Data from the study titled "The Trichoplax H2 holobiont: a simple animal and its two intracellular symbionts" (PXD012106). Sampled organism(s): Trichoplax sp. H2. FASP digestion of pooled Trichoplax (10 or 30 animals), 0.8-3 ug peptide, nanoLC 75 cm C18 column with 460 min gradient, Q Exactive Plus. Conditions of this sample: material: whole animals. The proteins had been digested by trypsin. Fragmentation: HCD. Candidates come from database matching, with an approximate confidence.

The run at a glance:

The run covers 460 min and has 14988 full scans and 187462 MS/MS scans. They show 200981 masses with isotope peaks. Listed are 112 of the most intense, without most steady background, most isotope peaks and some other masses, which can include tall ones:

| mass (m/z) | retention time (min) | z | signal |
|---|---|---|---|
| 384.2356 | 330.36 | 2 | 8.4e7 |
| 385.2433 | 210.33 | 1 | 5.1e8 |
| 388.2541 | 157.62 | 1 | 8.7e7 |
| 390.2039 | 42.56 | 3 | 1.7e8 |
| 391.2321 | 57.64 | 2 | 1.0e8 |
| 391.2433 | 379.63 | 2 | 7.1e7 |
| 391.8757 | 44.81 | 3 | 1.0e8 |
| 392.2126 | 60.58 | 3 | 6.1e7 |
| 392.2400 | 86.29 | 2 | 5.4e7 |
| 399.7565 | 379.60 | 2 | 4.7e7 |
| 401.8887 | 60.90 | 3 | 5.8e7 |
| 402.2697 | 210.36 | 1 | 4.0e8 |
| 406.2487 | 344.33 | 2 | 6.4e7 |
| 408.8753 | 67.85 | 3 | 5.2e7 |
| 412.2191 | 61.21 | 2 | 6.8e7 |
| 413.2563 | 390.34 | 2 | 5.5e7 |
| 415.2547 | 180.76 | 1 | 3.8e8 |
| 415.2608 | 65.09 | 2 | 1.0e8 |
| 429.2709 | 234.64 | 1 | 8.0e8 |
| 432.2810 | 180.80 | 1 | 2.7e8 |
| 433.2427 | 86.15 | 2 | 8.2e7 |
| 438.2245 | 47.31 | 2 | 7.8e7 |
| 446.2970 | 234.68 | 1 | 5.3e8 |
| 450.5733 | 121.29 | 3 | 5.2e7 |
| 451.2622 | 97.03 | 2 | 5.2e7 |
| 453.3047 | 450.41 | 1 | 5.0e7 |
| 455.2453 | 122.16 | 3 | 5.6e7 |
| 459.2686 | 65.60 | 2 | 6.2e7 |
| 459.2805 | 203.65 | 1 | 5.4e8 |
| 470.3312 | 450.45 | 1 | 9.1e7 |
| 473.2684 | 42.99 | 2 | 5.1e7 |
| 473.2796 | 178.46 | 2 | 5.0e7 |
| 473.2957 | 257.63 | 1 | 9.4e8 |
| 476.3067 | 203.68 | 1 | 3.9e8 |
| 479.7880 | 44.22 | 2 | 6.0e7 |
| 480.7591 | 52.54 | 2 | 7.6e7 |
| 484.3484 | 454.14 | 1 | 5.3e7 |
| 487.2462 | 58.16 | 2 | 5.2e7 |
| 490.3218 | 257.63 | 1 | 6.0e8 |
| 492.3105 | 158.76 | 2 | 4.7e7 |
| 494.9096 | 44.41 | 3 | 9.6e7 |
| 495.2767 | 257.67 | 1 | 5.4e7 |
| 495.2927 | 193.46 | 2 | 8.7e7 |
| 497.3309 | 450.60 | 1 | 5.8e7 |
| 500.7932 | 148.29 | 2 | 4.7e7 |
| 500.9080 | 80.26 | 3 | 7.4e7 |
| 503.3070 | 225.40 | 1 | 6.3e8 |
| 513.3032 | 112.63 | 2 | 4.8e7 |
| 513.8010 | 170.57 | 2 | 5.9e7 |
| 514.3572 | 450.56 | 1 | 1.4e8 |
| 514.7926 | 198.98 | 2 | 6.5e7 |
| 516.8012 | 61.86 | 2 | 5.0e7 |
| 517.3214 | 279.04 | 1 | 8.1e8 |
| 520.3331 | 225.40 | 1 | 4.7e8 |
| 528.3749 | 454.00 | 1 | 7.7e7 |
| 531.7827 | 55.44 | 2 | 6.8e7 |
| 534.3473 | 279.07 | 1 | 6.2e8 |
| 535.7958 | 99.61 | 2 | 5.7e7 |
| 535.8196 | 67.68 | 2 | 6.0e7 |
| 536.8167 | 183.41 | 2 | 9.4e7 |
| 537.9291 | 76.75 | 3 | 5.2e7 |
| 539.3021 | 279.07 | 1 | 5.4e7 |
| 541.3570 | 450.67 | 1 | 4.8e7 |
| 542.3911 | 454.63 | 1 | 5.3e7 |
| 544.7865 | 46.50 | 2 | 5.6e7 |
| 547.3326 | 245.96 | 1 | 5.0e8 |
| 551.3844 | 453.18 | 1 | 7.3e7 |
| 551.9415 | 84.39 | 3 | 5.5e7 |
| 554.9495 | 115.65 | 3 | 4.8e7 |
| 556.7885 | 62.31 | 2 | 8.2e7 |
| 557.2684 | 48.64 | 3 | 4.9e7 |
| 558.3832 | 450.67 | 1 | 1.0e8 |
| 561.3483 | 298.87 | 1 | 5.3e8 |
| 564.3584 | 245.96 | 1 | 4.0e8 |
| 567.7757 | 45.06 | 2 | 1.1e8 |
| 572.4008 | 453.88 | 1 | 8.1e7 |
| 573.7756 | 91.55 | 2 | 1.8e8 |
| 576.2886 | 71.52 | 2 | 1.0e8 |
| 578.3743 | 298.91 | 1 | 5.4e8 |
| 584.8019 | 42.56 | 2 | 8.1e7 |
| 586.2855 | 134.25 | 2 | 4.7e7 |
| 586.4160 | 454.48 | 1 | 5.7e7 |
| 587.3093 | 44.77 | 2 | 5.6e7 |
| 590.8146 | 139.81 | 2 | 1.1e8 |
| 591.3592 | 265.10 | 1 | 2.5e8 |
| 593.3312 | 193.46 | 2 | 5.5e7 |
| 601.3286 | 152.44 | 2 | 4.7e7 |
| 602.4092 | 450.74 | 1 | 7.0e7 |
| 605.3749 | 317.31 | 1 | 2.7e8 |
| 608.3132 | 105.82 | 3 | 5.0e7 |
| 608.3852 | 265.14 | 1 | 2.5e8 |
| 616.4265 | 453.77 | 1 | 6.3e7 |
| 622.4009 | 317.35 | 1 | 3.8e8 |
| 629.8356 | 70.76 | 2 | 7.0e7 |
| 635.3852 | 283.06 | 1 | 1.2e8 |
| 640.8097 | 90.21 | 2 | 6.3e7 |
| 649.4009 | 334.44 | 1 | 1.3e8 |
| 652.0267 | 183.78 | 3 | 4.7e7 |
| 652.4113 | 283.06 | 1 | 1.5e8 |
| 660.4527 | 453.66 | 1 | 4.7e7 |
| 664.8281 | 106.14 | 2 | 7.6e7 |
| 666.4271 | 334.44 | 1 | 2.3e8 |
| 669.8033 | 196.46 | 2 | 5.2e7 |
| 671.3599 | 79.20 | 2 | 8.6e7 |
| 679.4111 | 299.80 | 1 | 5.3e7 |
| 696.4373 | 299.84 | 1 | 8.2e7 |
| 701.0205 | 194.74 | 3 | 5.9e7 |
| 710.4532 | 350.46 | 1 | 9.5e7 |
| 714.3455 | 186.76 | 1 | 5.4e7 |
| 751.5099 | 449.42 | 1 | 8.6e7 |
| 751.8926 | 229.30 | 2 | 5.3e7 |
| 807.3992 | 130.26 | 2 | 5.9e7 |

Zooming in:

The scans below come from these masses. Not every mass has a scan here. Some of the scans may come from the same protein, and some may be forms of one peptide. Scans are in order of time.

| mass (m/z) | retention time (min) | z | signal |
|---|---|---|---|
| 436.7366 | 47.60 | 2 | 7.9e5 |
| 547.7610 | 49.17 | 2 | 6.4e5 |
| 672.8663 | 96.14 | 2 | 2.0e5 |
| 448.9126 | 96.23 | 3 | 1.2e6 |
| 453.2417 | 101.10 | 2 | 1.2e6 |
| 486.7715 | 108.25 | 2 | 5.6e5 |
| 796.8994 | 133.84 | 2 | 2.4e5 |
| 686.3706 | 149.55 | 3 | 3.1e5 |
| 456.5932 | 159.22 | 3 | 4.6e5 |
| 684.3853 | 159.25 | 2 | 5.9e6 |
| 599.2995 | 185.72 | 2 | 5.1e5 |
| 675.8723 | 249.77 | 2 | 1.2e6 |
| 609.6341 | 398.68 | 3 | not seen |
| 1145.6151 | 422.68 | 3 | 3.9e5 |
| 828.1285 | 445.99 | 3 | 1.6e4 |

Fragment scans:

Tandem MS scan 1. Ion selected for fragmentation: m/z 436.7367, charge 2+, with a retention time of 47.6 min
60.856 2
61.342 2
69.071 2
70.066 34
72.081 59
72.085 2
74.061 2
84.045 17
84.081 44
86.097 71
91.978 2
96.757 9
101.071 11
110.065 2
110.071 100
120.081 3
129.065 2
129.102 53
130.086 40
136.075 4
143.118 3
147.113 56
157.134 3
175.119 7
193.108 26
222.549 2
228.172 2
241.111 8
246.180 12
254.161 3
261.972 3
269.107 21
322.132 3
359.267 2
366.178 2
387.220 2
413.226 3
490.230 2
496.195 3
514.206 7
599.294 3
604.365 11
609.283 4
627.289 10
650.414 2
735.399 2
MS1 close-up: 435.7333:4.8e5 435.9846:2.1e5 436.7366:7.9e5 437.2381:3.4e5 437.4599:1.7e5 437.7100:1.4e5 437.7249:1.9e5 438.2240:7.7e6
Peak identities: 147.113 y1 | 246.180 y2 | 359.267 y3 | 604.365 y6 | 735.399 y7 | 269.107 b2 | 514.206 b5 | 627.289 b6 | 129.102 y1-H2O | 130.086 y1-NH3 | 228.172 y2-H2O | 322.132 b3-H2O | 496.195 b5-H2O | 609.283 b6-H2O | 241.111 a2 | 599.294 a6 | 387.220 int(SSLV) | 72.081 imm(V) | 84.081 imm(K-NH3) | 86.097 imm(L/I) | 110.071 imm(H)
Rank 1: HMASSLVK, secure

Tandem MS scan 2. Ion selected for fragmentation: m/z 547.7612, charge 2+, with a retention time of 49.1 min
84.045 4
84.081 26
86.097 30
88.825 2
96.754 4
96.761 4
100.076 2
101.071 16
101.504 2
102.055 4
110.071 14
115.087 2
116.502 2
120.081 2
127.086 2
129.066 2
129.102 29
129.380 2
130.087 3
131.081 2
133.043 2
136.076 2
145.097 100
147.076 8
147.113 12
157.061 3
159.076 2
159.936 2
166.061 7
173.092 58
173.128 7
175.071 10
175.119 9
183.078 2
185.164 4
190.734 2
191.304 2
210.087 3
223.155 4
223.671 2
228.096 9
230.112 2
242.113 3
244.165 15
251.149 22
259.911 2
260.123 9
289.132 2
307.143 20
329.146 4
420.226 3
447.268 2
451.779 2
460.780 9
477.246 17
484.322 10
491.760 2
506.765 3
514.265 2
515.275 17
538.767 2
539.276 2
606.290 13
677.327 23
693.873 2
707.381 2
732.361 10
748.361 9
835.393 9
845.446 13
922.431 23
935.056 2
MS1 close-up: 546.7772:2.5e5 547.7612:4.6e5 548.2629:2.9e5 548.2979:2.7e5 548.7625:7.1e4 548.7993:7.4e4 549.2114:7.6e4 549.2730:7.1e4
Peak identities: 147.113 y1 | 307.143 y2 | 420.226 y3 | 477.246 y4 | 606.290 y5 | 677.327 y6 | 748.361 y7 | 835.393 y8 | 922.431 y9 | 173.092 b2 | 260.123 b3 | 129.102 y1-H2O | 130.087 y1-NH3 | 289.132 y2-H2O | 242.113 b3-H2O | 329.146 b4-H2O | 145.097 a2 | 131.081 int(AS-CO) | 147.076 int(SS-CO) | 157.061 int(SS-H2O) | 159.076 int(AS) | 175.071 int(SS) | 230.112 int(SAA) | 84.045 imm(E-H2O) | 84.081 imm(K-NH3) | 86.097 imm(L/I) | 102.055 imm(E) | 133.043 imm(C(cam))
Rank 1: TASSAAEGLC(cam)K, secure

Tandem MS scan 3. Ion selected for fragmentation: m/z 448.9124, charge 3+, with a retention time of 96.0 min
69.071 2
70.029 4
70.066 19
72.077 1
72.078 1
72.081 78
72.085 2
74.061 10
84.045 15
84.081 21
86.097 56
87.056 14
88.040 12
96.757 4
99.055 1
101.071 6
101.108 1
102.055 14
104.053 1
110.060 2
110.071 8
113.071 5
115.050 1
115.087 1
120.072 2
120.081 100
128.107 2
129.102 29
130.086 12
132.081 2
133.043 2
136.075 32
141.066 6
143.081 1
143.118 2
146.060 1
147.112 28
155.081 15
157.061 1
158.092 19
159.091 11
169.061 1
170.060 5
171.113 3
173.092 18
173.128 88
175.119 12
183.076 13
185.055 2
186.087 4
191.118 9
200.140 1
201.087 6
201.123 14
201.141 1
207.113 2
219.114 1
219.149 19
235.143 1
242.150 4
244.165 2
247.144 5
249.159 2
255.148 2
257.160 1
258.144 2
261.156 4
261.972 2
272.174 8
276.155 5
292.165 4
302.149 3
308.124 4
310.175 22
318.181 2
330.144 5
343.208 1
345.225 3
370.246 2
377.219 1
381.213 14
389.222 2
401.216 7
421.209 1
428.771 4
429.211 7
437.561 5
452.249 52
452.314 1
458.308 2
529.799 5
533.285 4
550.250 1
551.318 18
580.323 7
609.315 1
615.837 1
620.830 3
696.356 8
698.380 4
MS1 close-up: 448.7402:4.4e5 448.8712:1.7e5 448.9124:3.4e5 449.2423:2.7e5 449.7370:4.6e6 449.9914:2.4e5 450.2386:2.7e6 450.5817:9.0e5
Peak identities: 175.119 y1 | 345.225 y3 | 458.308 y4 | 428.771 y7++ | 529.799 y9++ | 580.323 y10++ | 615.837 y11++ | 186.087 b2 | 257.160 y2-NH3 | 169.061 b2-NH3 | 87.056 a1 | 158.092 a2 | 72.081 imm(V) | 74.061 imm(T) | 84.045 imm(E-H2O) | 86.097 imm(L/I) | 88.040 imm(D) | 102.055 imm(E)
Rank 1: NATSDRIELAVR, secure

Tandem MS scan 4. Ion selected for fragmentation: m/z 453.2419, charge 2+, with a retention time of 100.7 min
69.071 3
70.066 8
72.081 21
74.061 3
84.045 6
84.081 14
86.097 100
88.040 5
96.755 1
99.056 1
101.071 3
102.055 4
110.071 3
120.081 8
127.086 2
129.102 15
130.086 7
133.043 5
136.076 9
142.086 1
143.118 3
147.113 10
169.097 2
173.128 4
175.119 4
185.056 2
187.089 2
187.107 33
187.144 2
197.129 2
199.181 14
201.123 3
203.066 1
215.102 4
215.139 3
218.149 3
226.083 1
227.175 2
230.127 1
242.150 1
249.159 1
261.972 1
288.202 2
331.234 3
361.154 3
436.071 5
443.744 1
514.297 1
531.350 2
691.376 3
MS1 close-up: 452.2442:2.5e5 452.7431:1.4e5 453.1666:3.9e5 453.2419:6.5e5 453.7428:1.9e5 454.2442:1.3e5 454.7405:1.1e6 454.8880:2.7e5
Peak identities: 147.113 y1 | 218.149 y2 | 331.234 y3 | 531.350 y5 | 691.376 y6 | 215.102 b2 | 129.102 y1-H2O | 130.086 y1-NH3 | 201.123 y2-NH3 | 88.040 a1 | 187.107 a2 | 361.154 int(VC(cam)T) | 72.081 imm(V) | 74.061 imm(T) | 84.081 imm(K-NH3) | 86.097 imm(L/I) | 133.043 imm(C(cam))
Rank 1: DVC(cam)TVLAK, secure

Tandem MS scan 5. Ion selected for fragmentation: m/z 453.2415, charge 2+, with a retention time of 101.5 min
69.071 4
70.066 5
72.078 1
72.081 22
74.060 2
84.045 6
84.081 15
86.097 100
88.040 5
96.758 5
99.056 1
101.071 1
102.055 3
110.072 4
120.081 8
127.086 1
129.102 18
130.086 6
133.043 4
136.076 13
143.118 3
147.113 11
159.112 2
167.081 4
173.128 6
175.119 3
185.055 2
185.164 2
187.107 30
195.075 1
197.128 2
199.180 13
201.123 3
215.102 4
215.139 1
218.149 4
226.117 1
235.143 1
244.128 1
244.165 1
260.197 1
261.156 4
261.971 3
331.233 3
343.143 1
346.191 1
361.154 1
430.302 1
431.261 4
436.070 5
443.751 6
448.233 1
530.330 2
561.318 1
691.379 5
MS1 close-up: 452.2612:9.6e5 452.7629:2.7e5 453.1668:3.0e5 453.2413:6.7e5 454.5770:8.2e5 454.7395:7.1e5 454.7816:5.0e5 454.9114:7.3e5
The same precursor as scan 4. The peaks in common include scan 4's b2, y1, y2, y3 and y6.
Peak identities: 147.113 y1 | 218.149 y2 | 331.233 y3 | 430.302 y4 | 691.379 y6 | 346.191 y6++ | 215.102 b2 | 129.102 y1-H2O | 130.086 y1-NH3 | 201.123 y2-NH3 | 88.040 a1 | 187.107 a2 | 343.143 int(VC(cam)T-H2O) | 361.154 int(VC(cam)T) | 72.081 imm(V) | 74.060 imm(T) | 84.081 imm(K-NH3) | 86.097 imm(L/I) | 133.043 imm(C(cam))
Rank 1: DVC(cam)TVLAK, secure

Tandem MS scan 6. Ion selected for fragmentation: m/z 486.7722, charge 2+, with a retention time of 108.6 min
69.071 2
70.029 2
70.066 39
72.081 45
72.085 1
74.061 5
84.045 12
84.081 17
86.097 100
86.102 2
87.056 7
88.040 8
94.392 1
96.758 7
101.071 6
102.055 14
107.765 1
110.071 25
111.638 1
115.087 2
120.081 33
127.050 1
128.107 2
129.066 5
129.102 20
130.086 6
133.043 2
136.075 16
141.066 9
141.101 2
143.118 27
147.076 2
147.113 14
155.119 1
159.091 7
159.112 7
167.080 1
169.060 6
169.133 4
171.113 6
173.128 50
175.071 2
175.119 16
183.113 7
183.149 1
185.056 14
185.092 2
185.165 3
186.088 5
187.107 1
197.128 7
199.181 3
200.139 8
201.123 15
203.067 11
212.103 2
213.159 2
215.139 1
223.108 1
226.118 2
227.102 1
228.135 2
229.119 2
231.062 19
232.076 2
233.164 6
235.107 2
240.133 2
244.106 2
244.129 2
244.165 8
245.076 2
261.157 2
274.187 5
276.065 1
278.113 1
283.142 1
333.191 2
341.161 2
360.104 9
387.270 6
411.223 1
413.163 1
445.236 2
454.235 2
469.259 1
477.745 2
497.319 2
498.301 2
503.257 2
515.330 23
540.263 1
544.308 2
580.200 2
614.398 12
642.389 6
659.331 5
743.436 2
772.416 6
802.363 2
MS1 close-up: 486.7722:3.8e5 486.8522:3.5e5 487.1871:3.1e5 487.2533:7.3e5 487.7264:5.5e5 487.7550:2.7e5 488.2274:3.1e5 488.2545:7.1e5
Peak identities: 147.113 y1 | 244.165 y2 | 445.236 y4 | 544.308 y5 | 659.331 y6 | 772.416 y7 | 201.123 b2 | 129.102 y1-H2O | 130.086 y1-NH3 | 183.113 b2-H2O | 411.223 b4-H2O | 173.128 a2 | 70.066 imm(P) | 72.081 imm(V) | 84.081 imm(K-NH3) | 86.097 imm(L/I) | 87.056 imm(N) | 88.040 imm(D)
Rank 1: SIIDVNSPK, secure
Likely also present: DDEVQIVR (2+, m/z 487.25): 175.119 y1 | 231.062 b2 | 274.187 y2 | 360.104 b3 | 387.270 y3 | 515.330 y4 | 614.398 y5 | 743.436 y6

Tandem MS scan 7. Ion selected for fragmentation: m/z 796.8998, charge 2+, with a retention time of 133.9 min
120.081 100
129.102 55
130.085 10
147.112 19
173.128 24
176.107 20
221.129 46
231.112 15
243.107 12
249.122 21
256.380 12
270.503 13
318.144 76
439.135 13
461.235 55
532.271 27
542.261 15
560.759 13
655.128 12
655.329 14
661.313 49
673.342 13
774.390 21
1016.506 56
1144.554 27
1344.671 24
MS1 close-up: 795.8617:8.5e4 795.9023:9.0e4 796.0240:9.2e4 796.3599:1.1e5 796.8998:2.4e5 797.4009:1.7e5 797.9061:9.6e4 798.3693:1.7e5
Peak identities: 147.112 y1 | 461.235 y4 | 532.271 y5 | 661.313 y6 | 774.390 y7 | 1016.506 y9 | 1144.554 y10 | 1344.671 y12 | 249.122 b2 | 129.102 y1-H2O | 130.085 y1-NH3 | 231.112 b2-H2O | 318.144 b3-H2O | 221.129 a2 | 243.107 int(QN) | 120.081 imm(F)
Rank 1: FTSLQNQLEAGQEK, secure

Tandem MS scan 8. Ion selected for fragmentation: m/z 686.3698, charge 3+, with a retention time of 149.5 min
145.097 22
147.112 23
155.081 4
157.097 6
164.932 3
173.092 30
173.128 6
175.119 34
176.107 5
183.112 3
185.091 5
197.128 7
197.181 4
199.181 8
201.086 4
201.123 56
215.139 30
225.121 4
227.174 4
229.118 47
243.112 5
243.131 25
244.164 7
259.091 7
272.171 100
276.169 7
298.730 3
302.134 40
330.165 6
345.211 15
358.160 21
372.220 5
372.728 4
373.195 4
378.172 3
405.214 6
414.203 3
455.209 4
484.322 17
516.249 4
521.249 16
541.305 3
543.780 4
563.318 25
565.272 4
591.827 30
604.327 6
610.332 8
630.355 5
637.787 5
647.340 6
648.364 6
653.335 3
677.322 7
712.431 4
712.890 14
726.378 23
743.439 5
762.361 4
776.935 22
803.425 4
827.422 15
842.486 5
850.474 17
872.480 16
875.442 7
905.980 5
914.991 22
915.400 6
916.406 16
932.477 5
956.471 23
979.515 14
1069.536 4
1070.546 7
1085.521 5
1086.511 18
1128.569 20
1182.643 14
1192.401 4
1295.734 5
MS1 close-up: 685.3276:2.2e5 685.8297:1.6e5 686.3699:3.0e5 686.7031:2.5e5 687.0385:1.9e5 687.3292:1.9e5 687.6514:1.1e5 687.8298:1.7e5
Peak identities: no assignments
Rank 1: unknown

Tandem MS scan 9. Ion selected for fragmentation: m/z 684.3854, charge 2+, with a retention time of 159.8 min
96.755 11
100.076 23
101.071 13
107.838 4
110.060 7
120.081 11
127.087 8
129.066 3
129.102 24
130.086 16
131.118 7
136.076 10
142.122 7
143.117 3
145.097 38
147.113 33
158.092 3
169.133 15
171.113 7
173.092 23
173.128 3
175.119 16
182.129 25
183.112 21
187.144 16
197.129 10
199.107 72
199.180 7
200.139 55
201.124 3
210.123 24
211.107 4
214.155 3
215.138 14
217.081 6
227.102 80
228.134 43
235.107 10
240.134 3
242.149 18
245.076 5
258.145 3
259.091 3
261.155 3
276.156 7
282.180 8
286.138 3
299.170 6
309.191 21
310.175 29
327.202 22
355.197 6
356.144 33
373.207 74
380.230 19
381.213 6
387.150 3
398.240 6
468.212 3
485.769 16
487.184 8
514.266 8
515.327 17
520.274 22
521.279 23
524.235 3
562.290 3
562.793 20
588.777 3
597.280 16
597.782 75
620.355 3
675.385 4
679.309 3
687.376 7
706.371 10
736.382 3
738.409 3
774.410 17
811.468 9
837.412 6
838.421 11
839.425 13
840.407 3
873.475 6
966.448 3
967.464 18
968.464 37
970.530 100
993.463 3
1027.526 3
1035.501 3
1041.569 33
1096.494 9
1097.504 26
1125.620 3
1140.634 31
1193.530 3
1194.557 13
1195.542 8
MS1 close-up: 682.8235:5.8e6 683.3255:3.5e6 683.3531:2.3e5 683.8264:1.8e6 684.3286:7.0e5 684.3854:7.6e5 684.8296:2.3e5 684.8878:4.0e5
Peak identities: 175.119 y1 | 515.327 y5 | 687.376 y7 | 774.410 y8 | 873.475 y9 | 970.530 y10 | 485.769 y10++ | 1041.569 y11 | 1140.634 y12 | 620.355 y13++ | 228.134 b2 | 327.202 b3 | 398.240 b4 | 738.409 b8 | 158.092 y1-NH3 | 210.123 b2-H2O | 211.107 b2-NH3 | 309.191 b3-H2O | 310.175 b3-NH3 | 380.230 b4-H2O | 381.213 b4-NH3 | 101.071 a1 | 200.139 a2 | 675.385 parent-H2O++ | 286.138 int(DAV) | 355.197 int(APVS)
Rank 1: QVVAPVSGDAVGIR, secure
Likely also present: ATPEEMSVFPEK (2+, m/z 682.82): 147.113 y1 | 173.092 b2 | 276.156 y2 | 373.207 y3 | 520.274 y4 | 706.371 y6 | 837.412 y7

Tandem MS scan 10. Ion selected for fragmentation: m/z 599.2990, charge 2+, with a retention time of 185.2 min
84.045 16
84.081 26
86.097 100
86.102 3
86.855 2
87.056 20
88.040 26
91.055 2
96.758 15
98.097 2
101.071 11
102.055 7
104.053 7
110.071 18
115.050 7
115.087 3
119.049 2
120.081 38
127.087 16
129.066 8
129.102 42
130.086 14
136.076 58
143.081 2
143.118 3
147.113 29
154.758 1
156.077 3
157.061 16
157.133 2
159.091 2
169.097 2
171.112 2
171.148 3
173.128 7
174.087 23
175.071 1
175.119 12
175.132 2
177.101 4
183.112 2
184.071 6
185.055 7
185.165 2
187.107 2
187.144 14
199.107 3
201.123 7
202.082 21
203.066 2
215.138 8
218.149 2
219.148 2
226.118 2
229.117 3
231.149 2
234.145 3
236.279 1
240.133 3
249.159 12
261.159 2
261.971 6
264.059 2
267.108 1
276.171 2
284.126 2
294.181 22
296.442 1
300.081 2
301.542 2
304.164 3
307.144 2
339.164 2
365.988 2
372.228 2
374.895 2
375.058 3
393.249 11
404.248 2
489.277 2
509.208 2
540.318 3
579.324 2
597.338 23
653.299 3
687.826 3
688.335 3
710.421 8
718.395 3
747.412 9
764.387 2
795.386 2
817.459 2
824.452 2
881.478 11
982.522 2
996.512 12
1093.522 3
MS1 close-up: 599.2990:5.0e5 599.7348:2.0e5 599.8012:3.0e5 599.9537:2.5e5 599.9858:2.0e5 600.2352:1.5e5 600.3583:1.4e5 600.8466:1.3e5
Peak identities: 147.113 y1 | 294.181 y2 | 393.249 y3 | 540.318 y4 | 597.338 y5 | 710.421 y6 | 881.478 y8 | 996.512 y9 | 202.082 b2 | 129.102 y1-H2O | 130.086 y1-NH3 | 276.171 y2-H2O | 184.071 b2-H2O | 185.055 b2-NH3 | 300.081 b3-NH3 | 87.056 a1 | 174.087 a2 | 143.118 int(IG-CO) | 171.112 int(IG) | 175.071 int(SD-CO) | 203.066 int(SD) | 304.164 int(GFV) | 84.081 imm(K-NH3) | 86.097 imm(L/I) | 88.040 imm(D) | 120.081 imm(F)
Rank 1: NSDGNIGFVFK, secure

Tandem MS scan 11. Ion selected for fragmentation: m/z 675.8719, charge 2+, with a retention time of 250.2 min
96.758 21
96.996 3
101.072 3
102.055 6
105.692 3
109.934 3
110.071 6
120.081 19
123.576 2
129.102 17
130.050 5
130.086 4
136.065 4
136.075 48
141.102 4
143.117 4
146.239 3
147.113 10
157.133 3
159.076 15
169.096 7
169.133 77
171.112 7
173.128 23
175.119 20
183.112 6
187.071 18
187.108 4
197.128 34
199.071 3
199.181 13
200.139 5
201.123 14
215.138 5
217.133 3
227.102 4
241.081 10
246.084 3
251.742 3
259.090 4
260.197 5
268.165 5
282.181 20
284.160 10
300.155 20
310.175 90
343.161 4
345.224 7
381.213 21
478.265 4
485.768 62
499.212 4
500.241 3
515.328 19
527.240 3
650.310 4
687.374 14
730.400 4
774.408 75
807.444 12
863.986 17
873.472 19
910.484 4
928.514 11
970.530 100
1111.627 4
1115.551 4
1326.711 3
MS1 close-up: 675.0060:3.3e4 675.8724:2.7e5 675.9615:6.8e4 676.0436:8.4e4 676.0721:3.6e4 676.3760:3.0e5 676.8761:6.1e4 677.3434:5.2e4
Against scan 9, this peptide measures about 17.03 Da lighter. Recurring here: that scan's y1, y5, y7, y8, y9, y10 and y10++. Shifted by that mass: scan 9's b3 to 310.175, b4 to 381.213.
Peak identities: 175.119 y1 | 345.224 y3 | 515.328 y5 | 687.374 y7 | 774.408 y8 | 873.472 y9 | 970.530 y10 | 485.768 y10++ | 310.175 b3 | 381.213 b4 | 478.265 b5 | 183.112 a2 | 282.181 a3 | 141.102 int(AP-CO) | 143.117 int(VA-CO) | 159.076 int(DA-CO) | 169.096 int(AP) | 169.133 int(PV-CO) | 171.112 int(VA) | 187.071 int(DA) | 187.108 int(VS) | 197.128 int(PV) | 268.165 int(VAP) | 284.160 int(PVS) | 343.161 int(GDAV) | 101.072 imm(Q)
Rank 1: (pyro)-QVVAPVSGDAVGIR, secure

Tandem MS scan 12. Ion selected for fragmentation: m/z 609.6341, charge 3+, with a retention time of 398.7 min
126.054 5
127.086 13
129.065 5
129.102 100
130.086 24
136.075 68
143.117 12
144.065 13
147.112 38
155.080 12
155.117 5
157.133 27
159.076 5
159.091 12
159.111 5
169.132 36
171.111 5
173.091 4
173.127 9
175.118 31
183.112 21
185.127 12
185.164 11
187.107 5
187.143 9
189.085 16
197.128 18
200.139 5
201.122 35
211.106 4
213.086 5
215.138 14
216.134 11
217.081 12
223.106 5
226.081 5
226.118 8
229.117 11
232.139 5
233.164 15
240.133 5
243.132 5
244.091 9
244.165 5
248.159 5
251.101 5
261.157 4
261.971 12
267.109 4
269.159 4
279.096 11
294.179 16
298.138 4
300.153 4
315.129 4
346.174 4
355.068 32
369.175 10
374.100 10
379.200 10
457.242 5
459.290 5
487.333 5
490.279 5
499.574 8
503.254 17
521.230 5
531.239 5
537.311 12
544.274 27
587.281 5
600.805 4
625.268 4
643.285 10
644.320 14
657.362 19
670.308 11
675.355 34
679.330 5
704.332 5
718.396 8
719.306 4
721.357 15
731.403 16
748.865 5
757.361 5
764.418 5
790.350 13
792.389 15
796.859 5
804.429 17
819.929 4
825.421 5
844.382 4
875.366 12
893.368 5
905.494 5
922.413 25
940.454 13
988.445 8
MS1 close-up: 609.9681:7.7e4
Peak identities: 147.112 y1 | 248.159 y2 | 379.200 y3 | 721.357 y6 | 792.389 y7 | 200.139 b2 | 531.239 b5 | 644.320 b6 | 922.413 b8 | 129.102 y1-H2O | 130.086 y1-NH3 | 704.332 y6-NH3 | 183.112 b2-NH3 | 298.138 b3-NH3 | 300.153 int(DIA) | 315.129 int(AQD) | 136.075 imm(Y)
Rank 1: KADDTLYDIAQDVMTK, secure

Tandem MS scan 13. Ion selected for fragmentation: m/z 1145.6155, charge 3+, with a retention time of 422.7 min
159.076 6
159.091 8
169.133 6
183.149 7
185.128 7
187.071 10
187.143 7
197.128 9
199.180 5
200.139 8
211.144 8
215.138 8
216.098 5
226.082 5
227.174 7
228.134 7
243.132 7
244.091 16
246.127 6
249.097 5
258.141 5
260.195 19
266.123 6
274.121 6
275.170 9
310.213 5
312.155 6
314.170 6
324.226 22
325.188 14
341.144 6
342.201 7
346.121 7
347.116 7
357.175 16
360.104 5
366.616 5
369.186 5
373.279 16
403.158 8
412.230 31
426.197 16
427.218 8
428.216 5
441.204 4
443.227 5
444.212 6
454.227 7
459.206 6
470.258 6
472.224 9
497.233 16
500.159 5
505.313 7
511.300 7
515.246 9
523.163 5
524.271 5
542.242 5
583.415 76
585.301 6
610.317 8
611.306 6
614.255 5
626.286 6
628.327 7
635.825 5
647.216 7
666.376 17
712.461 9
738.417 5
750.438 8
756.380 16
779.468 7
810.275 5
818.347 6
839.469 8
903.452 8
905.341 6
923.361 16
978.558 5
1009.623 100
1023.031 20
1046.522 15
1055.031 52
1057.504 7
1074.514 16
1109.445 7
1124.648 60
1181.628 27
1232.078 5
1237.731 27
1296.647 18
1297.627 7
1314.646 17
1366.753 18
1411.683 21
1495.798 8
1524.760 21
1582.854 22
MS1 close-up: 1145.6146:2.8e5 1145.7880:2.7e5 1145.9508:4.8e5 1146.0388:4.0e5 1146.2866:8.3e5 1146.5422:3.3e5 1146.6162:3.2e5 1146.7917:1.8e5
Peak identities: 260.195 y2 | 373.279 y3 | 187.143 y3++ | 583.415 y5 | 712.461 y6 | 1009.623 y9 | 505.313 y9++ | 1124.648 y10 | 1237.731 y11 | 1582.854 y14 | 185.128 b2 | 314.170 b3 | 428.216 b4 | 515.246 b5 | 628.327 b6 | 756.380 b7 | 903.452 b8 | 1074.514 b10 | 839.469 y15-H2O++ | 497.233 b5-H2O | 610.317 b6-H2O | 611.306 b6-NH3 | 1046.522 a10 | 310.213 int(PVL) | 324.226 int(PIL) | 346.121 int(SEE) | 357.175 int(LEN) | 427.218 int(PSLE) | 459.206 int(ISEE) | 470.258 int(LLEN) | 524.271 int(PSLEP) | 666.376 int(PVLLEN)
Rank 1: ALENSIQFGNPVLLENISEEIDPSLEPILLK, secure

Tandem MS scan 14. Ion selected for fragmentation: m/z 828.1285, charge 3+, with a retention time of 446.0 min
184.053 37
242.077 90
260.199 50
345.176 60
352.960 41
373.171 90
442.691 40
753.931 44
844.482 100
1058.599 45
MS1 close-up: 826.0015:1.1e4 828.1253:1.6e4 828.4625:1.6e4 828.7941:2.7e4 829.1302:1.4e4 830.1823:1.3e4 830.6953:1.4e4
Peak identities: 260.199 y2 | 844.482 y7 | 1058.599 y9 | 373.171 b4 | 242.077 b3-H2O | 345.176 a4
Rank 1: DSGIVILAAIDDIQTLLDDQIIK, uncertain

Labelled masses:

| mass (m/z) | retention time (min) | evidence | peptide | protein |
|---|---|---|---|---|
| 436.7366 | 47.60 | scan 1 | HMASSLVK | PDZ domain-containing protein (B3S229) |
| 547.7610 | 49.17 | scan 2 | TASSAAEGLC(cam)K | Dynein axonemal heavy chain 12 (B3RXX9) |
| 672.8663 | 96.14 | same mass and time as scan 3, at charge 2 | NATSDRIELAVR | PDZ domain-containing protein (B3S229) |
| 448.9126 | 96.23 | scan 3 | NATSDRIELAVR | PDZ domain-containing protein (B3S229) |
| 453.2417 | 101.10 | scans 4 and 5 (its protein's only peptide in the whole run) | DVC(cam)TVLAK | Charged multivesicular body protein 3 (B3S2V6) (rests on one peptide) |
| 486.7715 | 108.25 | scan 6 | SIIDVNSPK | Dynein axonemal heavy chain 12 (B3RXX9) |
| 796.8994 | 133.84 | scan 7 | FTSLQNQLEAGQEK | Dynein axonemal heavy chain 12 (B3RXX9) |
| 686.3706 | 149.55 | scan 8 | no label | - |
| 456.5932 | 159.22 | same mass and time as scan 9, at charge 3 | QVVAPVSGDAVGIR | PDZ domain-containing protein (B3S229) |
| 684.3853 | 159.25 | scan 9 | QVVAPVSGDAVGIR | PDZ domain-containing protein (B3S229) |
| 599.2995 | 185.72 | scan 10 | NSDGNIGFVFK | PDZ domain-containing protein (B3S229) |
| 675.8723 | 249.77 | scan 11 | (pyro)-QVVAPVSGDAVGIR | PDZ domain-containing protein (B3S229) |
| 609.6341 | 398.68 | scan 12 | KADDTLYDIAQDVMTK | Dynein axonemal heavy chain 12 (B3RXX9) |
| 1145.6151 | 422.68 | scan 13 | ALENSIQFGNPVLLENISEEIDPSLEPILLK | Dynein axonemal heavy chain 12 (B3RXX9) |
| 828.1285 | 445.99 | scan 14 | DSGIVILAAIDDIQTLLDDQIIK (uncertain) | Dynein axonemal heavy chain 12 (B3RXX9), if the peptide is right |

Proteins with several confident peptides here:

- Scans 1, 3, 9, 10 and 11: 4 peptides of PDZ domain-containing protein (TRIADDRAFT_64065, B3S229, Trichoplax adhaerens). These scans cover residues 95-108, 184-195, 208-218 and 285-292 of its 302 residues.
- Scans 2, 6, 7, 12 and 13: 5 peptides of Dynein axonemal heavy chain 12 (TRIADDRAFT_25541, B3RXX9, Trichoplax adhaerens). These scans cover residues 1382-1390, 2618-2628, 2678-2691, 2856-2886 and 3580-3595 of its 3863 residues. Scan 14 may belong here too.